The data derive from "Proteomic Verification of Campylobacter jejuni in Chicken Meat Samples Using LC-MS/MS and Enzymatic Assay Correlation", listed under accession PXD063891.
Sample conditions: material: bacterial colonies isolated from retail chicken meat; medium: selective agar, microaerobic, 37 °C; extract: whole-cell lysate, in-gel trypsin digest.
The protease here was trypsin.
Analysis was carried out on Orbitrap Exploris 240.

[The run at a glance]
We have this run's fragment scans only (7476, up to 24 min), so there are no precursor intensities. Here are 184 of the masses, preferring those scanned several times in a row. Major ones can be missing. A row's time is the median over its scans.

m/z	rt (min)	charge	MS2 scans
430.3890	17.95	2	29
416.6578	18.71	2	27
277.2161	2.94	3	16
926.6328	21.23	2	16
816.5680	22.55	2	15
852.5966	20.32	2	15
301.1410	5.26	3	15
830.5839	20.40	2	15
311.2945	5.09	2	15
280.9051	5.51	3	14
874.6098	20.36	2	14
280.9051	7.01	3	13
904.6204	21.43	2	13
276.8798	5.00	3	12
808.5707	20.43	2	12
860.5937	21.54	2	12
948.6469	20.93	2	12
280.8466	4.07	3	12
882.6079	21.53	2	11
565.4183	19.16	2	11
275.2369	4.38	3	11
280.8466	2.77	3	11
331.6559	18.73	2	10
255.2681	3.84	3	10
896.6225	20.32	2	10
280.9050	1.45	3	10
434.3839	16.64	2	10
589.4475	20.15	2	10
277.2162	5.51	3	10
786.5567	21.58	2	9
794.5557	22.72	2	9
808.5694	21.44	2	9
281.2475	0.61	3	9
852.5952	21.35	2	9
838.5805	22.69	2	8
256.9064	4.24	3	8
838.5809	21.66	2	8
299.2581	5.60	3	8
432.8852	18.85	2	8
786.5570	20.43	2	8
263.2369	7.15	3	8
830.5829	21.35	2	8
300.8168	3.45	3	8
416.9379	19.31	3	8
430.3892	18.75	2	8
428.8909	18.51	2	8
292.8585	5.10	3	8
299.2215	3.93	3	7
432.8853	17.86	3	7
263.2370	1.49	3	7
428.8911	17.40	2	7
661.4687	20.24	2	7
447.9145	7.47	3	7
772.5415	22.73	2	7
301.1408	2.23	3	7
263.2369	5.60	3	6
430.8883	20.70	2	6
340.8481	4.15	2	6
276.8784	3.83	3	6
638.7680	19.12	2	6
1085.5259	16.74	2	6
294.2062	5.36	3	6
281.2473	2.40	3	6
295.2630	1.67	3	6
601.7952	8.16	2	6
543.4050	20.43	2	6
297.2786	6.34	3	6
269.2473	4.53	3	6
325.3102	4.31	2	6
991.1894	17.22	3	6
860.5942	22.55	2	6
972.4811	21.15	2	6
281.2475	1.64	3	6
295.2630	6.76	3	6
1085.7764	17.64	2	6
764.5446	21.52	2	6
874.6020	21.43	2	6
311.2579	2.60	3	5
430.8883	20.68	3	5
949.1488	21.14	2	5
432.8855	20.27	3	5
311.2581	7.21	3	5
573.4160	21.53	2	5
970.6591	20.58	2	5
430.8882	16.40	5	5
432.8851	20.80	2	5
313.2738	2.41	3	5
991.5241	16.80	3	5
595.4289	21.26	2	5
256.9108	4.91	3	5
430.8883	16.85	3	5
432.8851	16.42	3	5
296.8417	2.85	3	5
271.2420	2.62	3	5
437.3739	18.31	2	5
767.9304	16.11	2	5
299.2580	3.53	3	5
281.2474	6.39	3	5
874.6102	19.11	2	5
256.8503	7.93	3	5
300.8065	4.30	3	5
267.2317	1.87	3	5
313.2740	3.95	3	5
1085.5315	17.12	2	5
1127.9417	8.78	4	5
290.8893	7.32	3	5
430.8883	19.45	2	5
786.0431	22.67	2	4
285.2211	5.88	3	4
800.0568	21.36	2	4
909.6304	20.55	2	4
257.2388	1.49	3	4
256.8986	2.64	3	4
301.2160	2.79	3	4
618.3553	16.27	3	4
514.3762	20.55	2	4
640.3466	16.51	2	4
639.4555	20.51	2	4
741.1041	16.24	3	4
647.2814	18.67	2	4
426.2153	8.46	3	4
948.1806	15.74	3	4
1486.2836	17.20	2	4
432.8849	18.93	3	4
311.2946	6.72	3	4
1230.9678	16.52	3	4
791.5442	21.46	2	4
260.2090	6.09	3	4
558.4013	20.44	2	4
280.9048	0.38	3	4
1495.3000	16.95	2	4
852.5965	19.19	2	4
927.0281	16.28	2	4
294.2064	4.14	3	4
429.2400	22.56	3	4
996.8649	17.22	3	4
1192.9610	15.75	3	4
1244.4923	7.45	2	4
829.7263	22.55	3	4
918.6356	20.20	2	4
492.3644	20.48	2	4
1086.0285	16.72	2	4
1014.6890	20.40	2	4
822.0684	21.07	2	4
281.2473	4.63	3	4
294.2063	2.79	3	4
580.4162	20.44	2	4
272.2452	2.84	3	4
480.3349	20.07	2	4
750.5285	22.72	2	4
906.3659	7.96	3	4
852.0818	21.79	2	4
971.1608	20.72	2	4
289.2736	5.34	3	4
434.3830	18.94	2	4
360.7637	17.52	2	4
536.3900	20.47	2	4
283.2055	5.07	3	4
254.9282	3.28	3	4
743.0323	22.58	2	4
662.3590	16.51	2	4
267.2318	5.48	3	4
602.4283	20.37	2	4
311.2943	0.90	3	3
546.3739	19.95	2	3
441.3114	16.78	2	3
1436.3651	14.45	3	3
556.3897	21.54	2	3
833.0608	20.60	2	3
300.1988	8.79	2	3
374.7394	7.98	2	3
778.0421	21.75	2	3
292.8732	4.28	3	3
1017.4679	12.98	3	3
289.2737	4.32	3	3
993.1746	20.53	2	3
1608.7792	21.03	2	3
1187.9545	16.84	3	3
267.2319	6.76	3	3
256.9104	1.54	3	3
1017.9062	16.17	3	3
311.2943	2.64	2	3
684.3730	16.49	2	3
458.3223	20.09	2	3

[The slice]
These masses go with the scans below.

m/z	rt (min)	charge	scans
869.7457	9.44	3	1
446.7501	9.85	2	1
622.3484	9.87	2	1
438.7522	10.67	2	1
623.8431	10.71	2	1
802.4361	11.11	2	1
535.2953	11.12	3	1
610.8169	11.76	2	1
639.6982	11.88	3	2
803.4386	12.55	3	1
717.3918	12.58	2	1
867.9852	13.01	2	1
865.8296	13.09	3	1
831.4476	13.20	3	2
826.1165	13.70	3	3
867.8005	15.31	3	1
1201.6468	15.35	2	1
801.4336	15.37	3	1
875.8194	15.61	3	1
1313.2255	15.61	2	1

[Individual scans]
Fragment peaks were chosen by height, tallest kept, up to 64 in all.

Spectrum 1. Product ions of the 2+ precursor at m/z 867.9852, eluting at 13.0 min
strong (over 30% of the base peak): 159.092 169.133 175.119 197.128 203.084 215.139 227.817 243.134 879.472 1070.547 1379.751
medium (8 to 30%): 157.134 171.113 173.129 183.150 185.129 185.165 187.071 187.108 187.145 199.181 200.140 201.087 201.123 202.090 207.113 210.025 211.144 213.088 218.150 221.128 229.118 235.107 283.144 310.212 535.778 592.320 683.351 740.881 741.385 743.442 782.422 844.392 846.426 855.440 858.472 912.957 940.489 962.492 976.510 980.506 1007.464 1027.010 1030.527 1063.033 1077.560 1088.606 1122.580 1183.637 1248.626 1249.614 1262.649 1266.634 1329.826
ID: ELIPVLPDDNELLVR (0.99)
Explained peaks: 1070.547: y9, 1379.751: y12, 175.119: y1, 215.139: a2, 243.134: b2, 310.212: int. IPV, 1183.637: y10, 535.778: y9 2+, 592.320: y10 2+, 743.442: y6, 858.472: y7

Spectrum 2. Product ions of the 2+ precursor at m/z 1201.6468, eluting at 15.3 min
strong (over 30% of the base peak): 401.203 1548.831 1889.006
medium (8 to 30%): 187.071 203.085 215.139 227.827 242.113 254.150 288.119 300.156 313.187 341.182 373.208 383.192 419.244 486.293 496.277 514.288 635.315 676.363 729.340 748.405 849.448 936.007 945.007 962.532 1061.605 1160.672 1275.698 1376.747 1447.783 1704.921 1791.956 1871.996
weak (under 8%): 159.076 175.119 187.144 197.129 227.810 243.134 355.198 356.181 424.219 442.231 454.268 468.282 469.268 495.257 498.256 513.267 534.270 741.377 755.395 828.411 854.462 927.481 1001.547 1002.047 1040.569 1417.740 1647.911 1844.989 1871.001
ID: LTGEIPSGVTATDVVLTITDMLR (0.99)
Explained peaks: 1889.006: y18, 401.203: b4, 1548.831: y14, 1376.747: y12, 945.007: y18 2+, 486.293: a5, 1061.605: y9, 1447.783: y13, 962.532: y8, 1275.698: y11, 288.119: int. TGE, 373.208: a4, 849.448: y7, 215.139: b2, 1160.672: y10, 300.156: int. GEI, 419.244: y3, 635.315: y5, 341.182: int. PSGV, 383.192: b4-H2O, 1704.921: y16, 514.288: b5, 254.150: b3-H2O, 187.071: int. GE, 242.113: int. PSG, 1791.956: y17, 1871.996: y18-H2O isotope, 748.405: y6, 496.277: b5-H2O, 936.007: y18-H2O 2+, 187.144: a2, 1647.911: y15, 243.134: int. EI, 175.119: y1, 513.267: int. PSGVTA, 1002.047: y19 2+ isotope, 1871.001: y18-H2O, 854.462: b9, 442.231: int. PSGVT, 355.198: int. IPSG, 197.129: b2-H2O, 1001.547: y19 2+, 534.270: y4, 755.395: b8, 159.076: int. TG

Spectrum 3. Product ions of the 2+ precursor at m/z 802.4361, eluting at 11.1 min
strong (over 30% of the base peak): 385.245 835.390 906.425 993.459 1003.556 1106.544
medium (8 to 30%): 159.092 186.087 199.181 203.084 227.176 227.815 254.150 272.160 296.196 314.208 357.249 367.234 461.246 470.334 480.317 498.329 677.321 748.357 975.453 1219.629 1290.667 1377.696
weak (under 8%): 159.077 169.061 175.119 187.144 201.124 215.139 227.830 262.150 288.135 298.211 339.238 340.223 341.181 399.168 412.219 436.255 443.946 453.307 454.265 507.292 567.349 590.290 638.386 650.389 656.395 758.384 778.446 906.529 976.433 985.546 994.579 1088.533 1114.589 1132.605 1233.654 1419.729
ID: ILSALLSASASEQASR (0.99)
Explained peaks: 993.459: y10, 1106.544: y11, 906.425: y9, 835.390: y8, 385.245: b4, 1219.629: y12, 367.234: b4-H2O, 498.329: b5, 272.160: int. LSA, 1377.696: y14, 748.357: y7, 199.181: a2, 227.176: b2, 314.208: b3, 470.334: a5, 296.196: b3-H2O, 254.150: int. LSA-H2O, 357.249: a4, 677.321: y6, 480.317: b5-H2O, 1290.667: y13, 975.453: y10-H2O, 461.246: y4, 590.290: y5, 159.077: int. SA, 175.119: y1, 1088.533: y11-H2O, 201.124: int. LS, 262.150: y2, 976.433: y10-NH3, 298.211: int. ALL

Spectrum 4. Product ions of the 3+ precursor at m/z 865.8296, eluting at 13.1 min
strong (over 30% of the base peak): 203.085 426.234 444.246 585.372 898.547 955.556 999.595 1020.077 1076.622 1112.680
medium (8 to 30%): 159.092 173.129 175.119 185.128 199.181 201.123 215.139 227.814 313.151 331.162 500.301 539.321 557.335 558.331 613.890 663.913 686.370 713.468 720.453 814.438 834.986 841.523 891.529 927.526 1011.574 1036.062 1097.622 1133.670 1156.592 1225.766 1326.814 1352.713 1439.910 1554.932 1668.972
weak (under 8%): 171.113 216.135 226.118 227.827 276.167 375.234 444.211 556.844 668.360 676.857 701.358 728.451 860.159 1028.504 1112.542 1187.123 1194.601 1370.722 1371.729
ID: DSKLIEGAINDLTLITGQKPIVTR (0.99)
Explained peaks: 999.595: y9, 444.246: b4, 1112.680: y10, 898.547: y8, 955.556: y18 2+, 585.372: y5, 1020.077: y19 2+, 1076.622: y20 2+, 426.234: b4-H2O, 1326.814: y12, 1225.766: y11, 175.119: y1, 557.335: b5, 313.151: b3-H2O, 1011.574: y19-NH3 2+, 713.468: y6, 686.370: b6, 331.162: b3, 814.438: b8, 891.529: y16 2+, 1668.972: y15, 834.986: y15 2+, 841.523: y7, 1352.713: b13-H2O, 500.301: y9 2+, 215.139: int. LT, 1156.592: b11, 1554.932: y14, 201.123: int. VT, 173.129: int. VT-CO, 927.526: b9, 720.453: y13 2+, 663.913: y12 2+, 1439.910: y13, 185.128: int. AI, 539.321: b5-H2O, 556.844: y10 2+, 375.234: y3, 276.167: y2, 1371.729: b13 isotope, 444.211: int. NDLT, 216.135: int. SK, 668.360: b6-H2O, 1370.722: b13, 860.159: parent-NH3 3+, 676.857: b13-H2O 2+

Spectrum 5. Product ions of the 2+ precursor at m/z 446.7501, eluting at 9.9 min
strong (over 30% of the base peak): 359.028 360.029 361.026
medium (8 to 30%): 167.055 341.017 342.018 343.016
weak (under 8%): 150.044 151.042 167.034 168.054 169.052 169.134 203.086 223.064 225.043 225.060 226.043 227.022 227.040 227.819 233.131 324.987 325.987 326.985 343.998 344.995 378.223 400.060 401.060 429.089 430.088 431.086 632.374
ID: M[Oxidation]LGSSLLR (0.60)
Explained peaks: 632.374: y6, 233.131: a2

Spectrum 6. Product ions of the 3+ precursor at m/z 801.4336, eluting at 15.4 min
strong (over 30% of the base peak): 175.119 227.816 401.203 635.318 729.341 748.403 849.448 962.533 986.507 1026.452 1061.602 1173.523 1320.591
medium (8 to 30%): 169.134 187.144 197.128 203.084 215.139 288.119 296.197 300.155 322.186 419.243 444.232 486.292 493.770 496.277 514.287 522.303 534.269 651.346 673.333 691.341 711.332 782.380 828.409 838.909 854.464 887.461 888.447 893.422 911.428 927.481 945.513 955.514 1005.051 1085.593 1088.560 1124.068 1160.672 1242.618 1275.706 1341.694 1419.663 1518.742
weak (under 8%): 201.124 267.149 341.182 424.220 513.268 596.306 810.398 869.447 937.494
The same neutral mass as scan 2, in a different charge state and at about the same time. The peaks in common include that scan's y4, y5, y6, y7, y8, y9, y10 and y11.
ID: LTGEIPSGVTATDVVLTITDMLR (0.99)
Explained peaks: 849.448: y7, 962.533: y8, 635.318: y5, 748.403: y6, 1061.602: y9, 401.203: b4, 175.119: y1, 1242.618: b13, 514.287: b5, 215.139: b2, 419.243: y3, 1341.694: b14, 522.303: y9-H2O 2+, 534.269: y4, 854.464: b9, 197.128: b2-H2O, 955.514: b10, 187.144: a2, 288.119: int. TGE, 486.292: a5, 1275.706: y11, 945.513: y8-NH3, 300.155: int. GEI, 1160.672: y10, 496.277: b5-H2O, 341.182: int. PSGV, 201.124: int. VT, 513.268: int. PSGVTA, 937.494: b10-H2O

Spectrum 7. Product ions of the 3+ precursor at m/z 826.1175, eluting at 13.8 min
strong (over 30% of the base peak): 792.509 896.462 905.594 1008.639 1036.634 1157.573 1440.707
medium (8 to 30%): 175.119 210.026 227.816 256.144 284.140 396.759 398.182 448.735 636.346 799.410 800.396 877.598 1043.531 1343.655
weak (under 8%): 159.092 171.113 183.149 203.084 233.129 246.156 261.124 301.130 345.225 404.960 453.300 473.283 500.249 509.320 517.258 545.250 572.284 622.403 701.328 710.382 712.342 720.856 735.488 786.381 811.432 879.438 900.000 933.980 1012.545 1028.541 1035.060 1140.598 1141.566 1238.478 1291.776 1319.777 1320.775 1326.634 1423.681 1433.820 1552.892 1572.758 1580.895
ID: RPVGVLLGIMPWNFPYYQVAR (0.70); else RPVGVILGIMPWNFPYYQVAR (0.30)
Explained peaks (best match): 896.462: y7, 1036.634: b10, 792.509: b8, 905.594: b9, 1440.707: y11, 1008.639: a10, 1157.573: y9, 1043.531: y8, 877.598: a9, 398.182: int. PWN, 284.140: int. PW, 256.144: int. PW-CO, 1343.655: y10, 636.346: y5, 799.410: y6, 175.119: y1, 396.759: b8 2+, 448.735: y7 2+, 545.250: int. PWNF, 622.403: b6, 1423.681: y11-NH3, 720.856: y11 2+, 159.092: Imm-W, 712.342: y11-NH3 2+, 735.488: b7, 233.129: int. PY-CO, 246.156: y2, 453.300: b9 2+, 473.283: y4, 301.130: int. WN, 1433.820: b13, 879.438: y7-NH3, 345.225: y3, 786.381: y12 2+, 171.113: int. LG, 261.124: int. PY, 1320.775: b12 isotope, 1291.776: a12, 509.320: b5, 1326.634: y10-NH3, 1319.777: b12

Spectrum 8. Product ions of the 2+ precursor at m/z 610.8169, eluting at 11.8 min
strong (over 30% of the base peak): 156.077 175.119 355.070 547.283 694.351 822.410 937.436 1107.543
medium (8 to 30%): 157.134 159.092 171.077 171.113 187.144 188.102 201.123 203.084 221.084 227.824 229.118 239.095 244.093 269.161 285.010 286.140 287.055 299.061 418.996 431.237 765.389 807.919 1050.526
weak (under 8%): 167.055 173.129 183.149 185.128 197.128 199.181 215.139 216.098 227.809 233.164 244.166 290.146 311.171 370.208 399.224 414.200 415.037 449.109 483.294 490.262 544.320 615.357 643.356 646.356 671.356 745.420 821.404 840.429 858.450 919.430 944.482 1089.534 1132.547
ID: LGLDGAFGSLDR (0.99)
Explained peaks: 937.436: y9, 822.410: y8, 694.351: y6, 547.283: y5, 1107.543: y11, 175.119: y1, 171.113: b2, 765.389: y7, 286.140: int. GLD, 244.093: int. DGA, 1050.526: y10, 201.123: int. SL, 229.118: int. LD, 399.224: b4, 173.129: int. SL-CO, 490.262: y4, 919.430: y9-H2O, 1089.534: y11-H2O, 290.146: y2

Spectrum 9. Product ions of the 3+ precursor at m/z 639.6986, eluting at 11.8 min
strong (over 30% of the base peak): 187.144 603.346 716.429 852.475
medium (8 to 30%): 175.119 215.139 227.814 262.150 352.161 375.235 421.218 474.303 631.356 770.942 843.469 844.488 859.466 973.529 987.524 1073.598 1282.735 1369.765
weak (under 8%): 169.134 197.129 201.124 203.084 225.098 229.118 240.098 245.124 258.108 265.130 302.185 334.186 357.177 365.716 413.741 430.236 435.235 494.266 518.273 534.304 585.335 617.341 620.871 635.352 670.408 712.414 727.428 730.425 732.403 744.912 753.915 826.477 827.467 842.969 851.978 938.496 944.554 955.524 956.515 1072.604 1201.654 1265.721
ID: TLPVHSPIVEQIEVLSR (0.99)
Explained peaks: 187.144: a2, 603.346: y5, 716.429: y6, 474.303: y4, 215.139: b2, 844.488: y7, 1282.735: y11, 973.529: y8, 631.356: int. PVHSPI, 375.235: y3, 1073.598: b10, 421.218: int. PVHS, 175.119: y1, 843.469: y15-NH3 2+, 262.150: y2, 1369.765: y12, 1072.604: y9, 944.554: b9, 635.352: b6, 744.912: y13-H2O 2+, 851.978: y15 2+, 334.186: int. PVH, 1201.654: b11, 225.098: int. HS, 413.741: y7-H2O 2+, 240.098: int. EQ-H2O, 229.118: int. VE, 753.915: y13 2+, 842.969: y15-H2O 2+, 585.335: y5-H2O, 201.124: int. LS, 258.108: int. EQ, 955.524: y8-H2O, 197.129: b2-H2O, 435.235: int. HSPI, 826.477: y7-H2O, 357.177: int. VEQ, 617.341: b6-H2O, 245.124: y2-NH3, 732.403: b7, 518.273: int. PVHSP

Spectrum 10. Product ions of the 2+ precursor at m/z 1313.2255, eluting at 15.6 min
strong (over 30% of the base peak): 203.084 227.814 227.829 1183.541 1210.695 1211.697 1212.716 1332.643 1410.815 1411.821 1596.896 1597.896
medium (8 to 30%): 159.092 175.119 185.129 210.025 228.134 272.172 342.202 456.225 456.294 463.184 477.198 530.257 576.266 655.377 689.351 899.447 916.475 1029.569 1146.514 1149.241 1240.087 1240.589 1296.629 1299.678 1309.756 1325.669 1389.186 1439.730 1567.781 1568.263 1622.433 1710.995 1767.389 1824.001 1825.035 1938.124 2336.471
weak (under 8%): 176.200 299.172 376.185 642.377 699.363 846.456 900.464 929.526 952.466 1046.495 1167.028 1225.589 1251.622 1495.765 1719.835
ID: LAEFDLLNIWTVPIASTVWAIPR (0.99)
Explained peaks: 1211.697: y11 isotope, 1210.695: y11, 1597.896: y14 isotope, 1411.821: y13 isotope, 1410.815: y13, 1596.896: y14, 272.172: y2, 1309.756: y12, 175.119: y1, 899.447: b8-NH3, 159.092: Imm-W, 916.475: b8, 576.266: b5, 689.351: b6, 1029.569: b9, 463.184: int. AEFD, 1299.678: b11-NH3, 185.129: b2, 342.202: int. DLL, 655.377: y12 2+, 1824.001: y16, 456.294: y4, 1495.765: b13-NH3, 929.526: y8, 376.185: int. FDL, 642.377: y5

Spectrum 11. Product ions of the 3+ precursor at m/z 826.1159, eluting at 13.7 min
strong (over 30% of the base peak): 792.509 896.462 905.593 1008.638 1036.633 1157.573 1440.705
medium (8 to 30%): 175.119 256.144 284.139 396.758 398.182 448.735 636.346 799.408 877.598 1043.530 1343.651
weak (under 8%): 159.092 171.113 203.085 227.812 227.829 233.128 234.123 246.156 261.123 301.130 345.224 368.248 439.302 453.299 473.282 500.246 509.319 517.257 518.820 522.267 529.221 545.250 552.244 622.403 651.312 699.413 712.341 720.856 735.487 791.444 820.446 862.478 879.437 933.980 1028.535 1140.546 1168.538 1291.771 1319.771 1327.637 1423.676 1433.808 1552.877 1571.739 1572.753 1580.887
ID: RPVGVLLGIMPWNFPYYQVAR (0.70); else RPVGVILGIMPWNFPYYQVAR (0.30)
Explained peaks (best match): 896.462: y7, 1036.633: b10, 792.509: b8, 905.593: b9, 1440.705: y11, 1008.638: a10, 1157.573: y9, 1043.530: y8, 398.182: int. PWN, 877.598: a9, 284.139: int. PW, 256.144: int. PW-CO, 636.346: y5, 1343.651: y10, 448.735: y7 2+, 799.408: y6, 396.758: b8 2+, 175.119: y1, 622.403: b6, 1423.676: y11-NH3, 545.250: int. PWNF, 720.856: y11 2+, 159.092: Imm-W, 453.299: b9 2+, 301.130: int. WN, 473.282: y4, 1552.877: a14, 712.341: y11-NH3 2+, 233.128: int. PY-CO, 735.487: b7, 1140.546: y9-NH3, 345.224: y3, 246.156: y2, 1433.808: b13, 1580.887: b14, 552.244: int. PYYQ, 1291.771: a12, 368.248: b7 2+, 1572.753: y12 isotope, 1571.739: y12, 879.437: y7-NH3, 820.446: parent-NH3 3+, 261.123: int. PY, 518.820: b10 2+, 509.319: b5, 1319.771: b12, 522.267: y8 2+, 529.221: int. MPWN, 171.113: int. LG, 651.312: int. PYYQV

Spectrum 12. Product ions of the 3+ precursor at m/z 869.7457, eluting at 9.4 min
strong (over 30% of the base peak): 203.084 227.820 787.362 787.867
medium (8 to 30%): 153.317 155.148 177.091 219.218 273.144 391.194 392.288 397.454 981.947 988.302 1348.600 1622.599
ID: VYAGGEHPHASQNPQPYELSQVAQ (0.60)
Explained peaks: 787.867: b15 2+ isotope, 787.362: b15 2+, 981.947: b18 2+, 1348.600: b13, 391.194: b4

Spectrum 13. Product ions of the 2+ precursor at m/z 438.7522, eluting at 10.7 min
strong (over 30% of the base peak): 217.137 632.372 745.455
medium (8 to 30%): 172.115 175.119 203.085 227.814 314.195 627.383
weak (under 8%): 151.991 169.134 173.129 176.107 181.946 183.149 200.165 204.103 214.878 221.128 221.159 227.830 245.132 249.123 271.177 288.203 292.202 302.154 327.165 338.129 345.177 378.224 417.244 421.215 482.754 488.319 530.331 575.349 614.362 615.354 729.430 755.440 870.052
ID: MLGSSLLR (0.99)
Explained peaks: 632.372: y6, 217.137: a2, 745.455: y7, 175.119: y1, 245.132: b2, 575.349: y5, 288.203: y2, 271.177: y2-NH3, 488.319: y4, 614.362: y6-H2O, 345.177: int. LGSS, 302.154: b3

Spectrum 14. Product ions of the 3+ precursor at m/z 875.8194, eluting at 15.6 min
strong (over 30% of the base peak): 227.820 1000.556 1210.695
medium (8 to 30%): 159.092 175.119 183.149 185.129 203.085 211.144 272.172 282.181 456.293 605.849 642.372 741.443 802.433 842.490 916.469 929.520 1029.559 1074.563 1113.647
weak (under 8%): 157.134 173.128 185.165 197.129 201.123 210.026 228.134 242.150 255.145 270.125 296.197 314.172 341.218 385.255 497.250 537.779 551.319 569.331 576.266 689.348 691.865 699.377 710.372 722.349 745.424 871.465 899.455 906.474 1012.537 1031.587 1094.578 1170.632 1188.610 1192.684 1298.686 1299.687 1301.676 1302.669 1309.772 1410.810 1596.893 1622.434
The same neutral mass as scan 10, at another charge and at about the same time. Recurring here: scan 10's y2, y4, y5, y8, y11, y12, y13 and y14.
ID: LAEFDLLNIWTVPIASTVWAIPR (0.99)
Explained peaks: 1210.695: y11, 1000.556: y9, 929.520: y8, 642.372: y5, 183.149: int. PI-CO, 159.092: Imm-W, 272.172: y2, 1029.559: b9, 282.181: int. PIA, 916.469: b8, 211.144: int. PI, 185.129: b2, 456.293: y4, 605.849: y11 2+, 175.119: y1, 842.490: y7, 1113.647: y10, 802.433: b7, 741.443: y6, 899.455: b8-NH3, 576.266: b5, 689.348: b6, 1309.772: y12, 385.255: y3, 228.134: int. LN, 1012.537: b9-NH3, 197.129: int. VP, 255.145: y2-NH3, 1299.687: b11-H2O isotope, 314.172: b3, 157.134: a2, 1410.810: y13, 173.128: int. TV-CO, 341.218: int. LLN, 201.123: int. TV, 569.331: int. PIASTV, 1298.686: b11-H2O, 1596.893: y14, 1192.684: y11-H2O

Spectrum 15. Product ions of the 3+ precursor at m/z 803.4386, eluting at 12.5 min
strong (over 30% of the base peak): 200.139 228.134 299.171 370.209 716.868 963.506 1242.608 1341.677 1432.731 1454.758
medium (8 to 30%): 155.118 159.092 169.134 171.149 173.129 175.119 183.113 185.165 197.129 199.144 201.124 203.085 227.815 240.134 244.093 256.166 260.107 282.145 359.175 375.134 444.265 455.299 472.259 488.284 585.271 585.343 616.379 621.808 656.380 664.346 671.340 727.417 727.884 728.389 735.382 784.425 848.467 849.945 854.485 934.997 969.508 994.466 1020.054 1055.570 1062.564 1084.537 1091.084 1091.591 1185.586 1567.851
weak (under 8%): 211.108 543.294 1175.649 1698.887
ID: NLAALGGLMLIVGTDDTHKAIER (0.99)
Explained peaks: 200.139: a2, 1242.608: y11, 228.134: b2, 1341.677: y12, 299.171: b3, 963.506: y18 2+, 370.209: b4, 1454.758: y13, 1091.591: y21 2+ isotope, 1055.570: y20 2+, 1020.054: y19 2+, 175.119: y1, 849.945: y15 2+, 969.508: y8, 784.425: y14 2+, 854.485: y7, 1091.084: y21 2+, 671.340: y12 2+, 621.808: y11 2+, 1185.586: y10, 1567.851: y14, 359.175: int. GGLM, 1084.537: y9, 728.389: y13 2+ isotope, 488.284: y4, 934.997: y17 2+, 727.884: y13 2+, 616.379: y5, 282.145: b3-NH3, 256.166: int. LAA, 1698.887: y15, 211.108: b2-NH3

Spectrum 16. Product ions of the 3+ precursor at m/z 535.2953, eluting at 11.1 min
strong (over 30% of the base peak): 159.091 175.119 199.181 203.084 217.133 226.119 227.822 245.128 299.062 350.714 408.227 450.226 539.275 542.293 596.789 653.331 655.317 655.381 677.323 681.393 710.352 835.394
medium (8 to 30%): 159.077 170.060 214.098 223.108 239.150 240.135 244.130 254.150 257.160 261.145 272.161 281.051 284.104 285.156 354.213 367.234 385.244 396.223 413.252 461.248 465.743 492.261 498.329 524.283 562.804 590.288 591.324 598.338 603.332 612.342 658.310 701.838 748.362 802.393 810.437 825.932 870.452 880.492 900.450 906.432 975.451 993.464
Same neutral mass as scan 3, at another charge and at about the same time. The peaks in common include that scan's y1, y4, y5, y6, y7, y8, y9 and y10.
ID: ILSALLSASASEQASR (0.99)
Explained peaks: 677.323: y6, 199.181: a2, 175.119: y1, 245.128: y2-NH3, 835.394: y8, 748.362: y7, 993.464: y10, 590.288: y5, 461.248: y4, 498.329: b5, 385.244: b4, 906.432: y9, 367.234: b4-H2O, 975.451: y10-H2O

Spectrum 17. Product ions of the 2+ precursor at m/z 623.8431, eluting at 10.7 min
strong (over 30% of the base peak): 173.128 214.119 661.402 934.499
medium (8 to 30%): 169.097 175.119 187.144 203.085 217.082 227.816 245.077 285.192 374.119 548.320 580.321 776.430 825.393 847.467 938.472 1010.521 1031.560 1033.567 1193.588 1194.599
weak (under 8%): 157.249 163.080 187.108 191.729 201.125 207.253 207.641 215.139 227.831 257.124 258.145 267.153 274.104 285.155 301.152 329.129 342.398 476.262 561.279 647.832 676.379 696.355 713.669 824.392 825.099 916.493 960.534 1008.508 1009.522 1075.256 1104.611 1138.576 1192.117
ID: AAAVSADLPLYR (0.99)
Explained peaks: 934.499: y8, 214.119: b3, 661.402: y5, 548.320: y4, 776.430: y6, 847.467: y7, 1033.567: y9, 169.097: int. VS-H2O, 175.119: y1, 916.493: y8-H2O, 1104.611: y10, 187.108: int. VS, 258.145: int. AVS, 274.104: int. SAD
Likely co-fragmented peptide: SIDEEVGQAIEDGYRKG (3+), giving 201.125: b2, 580.321: y5, 824.392: y7, 1008.508: y9, 1193.588: y11

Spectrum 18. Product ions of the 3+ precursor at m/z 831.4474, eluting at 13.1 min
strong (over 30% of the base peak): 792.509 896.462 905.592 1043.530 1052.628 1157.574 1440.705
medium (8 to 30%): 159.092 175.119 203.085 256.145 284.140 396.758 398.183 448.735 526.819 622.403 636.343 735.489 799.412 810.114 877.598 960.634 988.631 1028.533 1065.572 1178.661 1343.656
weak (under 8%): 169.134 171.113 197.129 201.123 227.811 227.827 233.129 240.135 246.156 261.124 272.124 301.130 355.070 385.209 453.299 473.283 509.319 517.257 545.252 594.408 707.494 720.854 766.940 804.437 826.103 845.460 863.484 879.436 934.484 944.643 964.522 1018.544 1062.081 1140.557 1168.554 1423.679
ID: RPVGVLLGIM[Oxidation]PWNFPYYQVAR (0.70); else RPVGVILGIM[Oxidation]PWNFPYYQVAR (0.30)
Explained peaks (best match): 896.462: y7, 1052.628: b10, 792.509: b8, 1440.705: y11, 1157.574: y9, 905.592: b9, 1043.530: y8, 398.183: int. PWN, 877.598: a9, 256.145: int. PW-CO, 988.631: b10-CH4SO, 175.119: y1, 622.403: b6, 810.114: parent-CH4SO 3+, 284.140: int. PW, 396.758: b8 2+, 735.489: b7, 448.735: y7 2+, 1343.656: y10, 636.343: y5, 159.092: Imm-W, 799.412: y6, 526.819: b10 2+, 545.252: int. PWNF, 1423.679: y11-NH3, 509.319: b5, 707.494: a7, 453.299: b9 2+, 473.283: y4, 261.124: int. IM[Oxidation], 246.156: y2, 720.854: y11 2+, 197.129: int. PV, 169.134: int. PV-CO, 171.113: int. LG, 301.130: int. WN, 1140.557: y9-NH3, 594.408: a6

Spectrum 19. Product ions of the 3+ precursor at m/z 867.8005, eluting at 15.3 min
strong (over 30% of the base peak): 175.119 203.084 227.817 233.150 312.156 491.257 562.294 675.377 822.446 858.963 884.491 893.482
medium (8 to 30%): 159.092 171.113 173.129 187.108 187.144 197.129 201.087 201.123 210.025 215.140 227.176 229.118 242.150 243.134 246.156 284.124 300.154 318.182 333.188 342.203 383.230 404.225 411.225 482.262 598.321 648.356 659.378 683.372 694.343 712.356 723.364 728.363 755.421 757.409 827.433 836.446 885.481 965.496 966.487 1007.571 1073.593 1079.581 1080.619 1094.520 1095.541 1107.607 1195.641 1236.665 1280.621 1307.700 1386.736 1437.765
ID: LSSLQQGGLPVDVAETIAFLASASAR (0.99)
Explained peaks: 893.482: y9, 822.446: y8, 562.294: y6, 175.119: y1, 884.491: b9, 312.156: int. PVD, 675.377: y7, 491.257: y5, 201.123: b2, 1107.607: y11, 333.188: y3, 1236.665: y12, 173.129: a2, 246.156: y2, 404.225: y4, 1195.641: b12, 300.154: int. VAE, 482.262: int. PVDVA, 383.230: b4-H2O, 1307.700: y13, 411.225: int. PVDV

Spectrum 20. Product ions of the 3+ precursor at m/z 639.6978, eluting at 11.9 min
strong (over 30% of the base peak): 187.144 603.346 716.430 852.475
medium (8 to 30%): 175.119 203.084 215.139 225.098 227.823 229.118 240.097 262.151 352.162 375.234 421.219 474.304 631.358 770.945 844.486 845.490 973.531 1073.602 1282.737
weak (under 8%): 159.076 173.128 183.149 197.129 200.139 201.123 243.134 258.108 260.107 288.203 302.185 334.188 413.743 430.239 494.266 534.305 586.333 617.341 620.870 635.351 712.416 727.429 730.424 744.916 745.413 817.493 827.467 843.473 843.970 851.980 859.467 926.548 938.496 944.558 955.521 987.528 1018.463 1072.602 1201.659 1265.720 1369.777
The same precursor as scan 9 and at about the same time. Shared peaks include that scan's y5, y6, y7, y8, y9, y11, y12 and y15 2+.
ID: TLPVHSPIVEQIEVLSR (0.99)
Explained peaks: 187.144: a2, 603.346: y5, 716.430: y6, 215.139: b2, 474.304: y4, 845.490: b8, 1282.737: y11, 973.531: y8, 175.119: y1, 844.486: y7, 375.234: y3, 421.219: int. PVHS, 1073.602: b10, 631.358: int. PVHSPI, 229.118: int. VE, 240.097: int. EQ-H2O, 262.151: y2, 225.098: int. HS, 944.558: b9, 635.351: b6, 334.188: int. PVH, 1369.777: y12, 1072.602: y9, 1201.659: b11, 851.980: y15 2+, 258.108: int. EQ, 201.123: int. LS, 745.413: y13-H2O 2+ isotope, 843.970: y15-NH3 2+ isotope, 413.743: y7-H2O 2+, 197.129: b2-H2O, 843.473: y15-NH3 2+, 243.134: int. IE, 617.341: b6-H2O, 955.521: y8-H2O, 744.916: y13-H2O 2+, 817.493: a8, 926.548: b9-H2O, 1265.720: y11-NH3, 173.128: int. LS-CO

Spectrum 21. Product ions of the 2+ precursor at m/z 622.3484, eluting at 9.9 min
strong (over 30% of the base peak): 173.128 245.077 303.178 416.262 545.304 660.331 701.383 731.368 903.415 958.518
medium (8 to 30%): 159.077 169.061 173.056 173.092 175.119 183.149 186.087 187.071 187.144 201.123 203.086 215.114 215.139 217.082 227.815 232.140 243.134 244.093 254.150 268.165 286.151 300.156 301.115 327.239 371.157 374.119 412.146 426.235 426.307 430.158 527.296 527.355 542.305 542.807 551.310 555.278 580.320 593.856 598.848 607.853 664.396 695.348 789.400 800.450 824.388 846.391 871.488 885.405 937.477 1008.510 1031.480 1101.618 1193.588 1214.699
ID: ATLSAVPTGDLAK (0.90)
Explained peaks: 701.383: y7, 958.518: y10, 800.450: y8, 527.296: y11-H2O 2+, 201.123: y2-NH3, 268.165: b3-H2O, 871.488: y9, 173.092: b2, 426.235: b5-H2O
Likely co-fragmented peptide: KVVVTKDETTIIEGAGDADEIAGR (4+), giving 175.119: y1, 232.140: y2, 303.178: y3, 327.239: b3, 416.262: y4, 426.307: b4, 527.355: b5, 545.304: y5, 660.331: y6, 731.368: y7, 846.391: y8, 903.415: y9, 1031.480: y11, 1101.618: b10, 1214.699: b11

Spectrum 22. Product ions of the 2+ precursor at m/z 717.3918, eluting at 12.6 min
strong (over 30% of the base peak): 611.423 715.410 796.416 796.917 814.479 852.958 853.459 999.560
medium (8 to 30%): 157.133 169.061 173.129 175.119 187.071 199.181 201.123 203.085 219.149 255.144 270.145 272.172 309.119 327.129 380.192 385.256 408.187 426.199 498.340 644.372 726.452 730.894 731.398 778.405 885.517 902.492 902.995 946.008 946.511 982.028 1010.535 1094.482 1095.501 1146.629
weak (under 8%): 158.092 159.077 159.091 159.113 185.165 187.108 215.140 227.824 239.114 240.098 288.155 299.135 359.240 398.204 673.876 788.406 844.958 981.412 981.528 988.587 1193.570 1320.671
ID: SSLFNAVAGLDIAR (0.99)
Explained peaks: 715.410: y7, 814.479: y8, 999.560: y10, 885.517: y9, 175.119: y1, 644.372: y6, 1146.629: y11, 270.145: b3-H2O, 288.155: b3, 359.240: y3, 673.876: y13 2+, 158.092: y1-NH3

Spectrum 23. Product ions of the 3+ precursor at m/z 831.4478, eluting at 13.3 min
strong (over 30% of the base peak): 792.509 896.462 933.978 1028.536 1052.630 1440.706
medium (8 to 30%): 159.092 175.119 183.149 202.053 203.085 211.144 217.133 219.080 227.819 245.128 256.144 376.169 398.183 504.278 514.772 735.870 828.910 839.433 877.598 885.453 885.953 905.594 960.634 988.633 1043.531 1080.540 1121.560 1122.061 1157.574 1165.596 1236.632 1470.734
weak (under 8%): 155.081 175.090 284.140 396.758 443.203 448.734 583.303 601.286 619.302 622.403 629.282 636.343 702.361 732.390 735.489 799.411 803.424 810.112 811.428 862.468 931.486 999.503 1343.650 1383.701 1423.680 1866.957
ID: RPVGVLLGIM[Oxidation]PWNFPYYQVAR (0.70); else RPVGVILGIM[Oxidation]PWNFPYYQVAR (0.30)
Explained peaks (best match): 896.462: y7, 792.509: b8, 1052.630: b10, 1440.706: y11, 1157.574: y9, 905.594: b9, 159.092: Imm-W, 1043.531: y8, 175.119: y1, 877.598: a9, 398.183: int. PWN, 988.633: b10-CH4SO, 735.489: b7, 799.411: y6, 636.343: y5, 810.112: parent-CH4SO 3+, 622.403: b6, 448.734: y7 2+, 396.758: b8 2+, 1343.650: y10, 1423.680: y11-NH3
Likely co-fragmented peptide: AM[Oxidation]YDQTLKLPFMPLWSFAHPQAIDLSER (4+), giving 219.080: b2, 504.278: y4, 619.302: y5, 732.390: y6, 803.424: y7, 931.486: y8, 1028.536: y9, 1080.540: b9, 1165.596: y10, 1236.632: y11, 1383.701: y12, 1470.734: y13, 1866.957: y16

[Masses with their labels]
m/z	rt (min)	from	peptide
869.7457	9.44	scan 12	VYAGGEHPHASQNPQPYELSQVAQ (uncertain)
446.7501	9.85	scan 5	M[Oxidation]LGSSLLR (uncertain)
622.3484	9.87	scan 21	ATLSAVPTGDLAK
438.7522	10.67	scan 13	MLGSSLLR
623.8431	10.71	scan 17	AAAVSADLPLYR
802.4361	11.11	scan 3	ILSALLSASASEQASR
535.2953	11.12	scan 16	ILSALLSASASEQASR
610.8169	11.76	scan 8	LGLDGAFGSLDR
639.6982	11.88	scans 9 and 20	TLPVHSPIVEQIEVLSR
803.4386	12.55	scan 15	NLAALGGLMLIVGTDDTHKAIER
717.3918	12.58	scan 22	SSLFNAVAGLDIAR
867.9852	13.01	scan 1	ELIPVLPDDNELLVR
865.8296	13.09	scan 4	DSKLIEGAINDLTLITGQKPIVTR
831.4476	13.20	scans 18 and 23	RPVGVLLGIM[Oxidation]PWNFPYYQVAR (I or L uncertain)
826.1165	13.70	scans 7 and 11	RPVGVLLGIMPWNFPYYQVAR (I or L uncertain)
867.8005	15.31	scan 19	LSSLQQGGLPVDVAETIAFLASASAR
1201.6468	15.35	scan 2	LTGEIPSGVTATDVVLTITDMLR
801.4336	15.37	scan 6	LTGEIPSGVTATDVVLTITDMLR
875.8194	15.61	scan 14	LAEFDLLNIWTVPIASTVWAIPR
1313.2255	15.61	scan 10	LAEFDLLNIWTVPIASTVWAIPR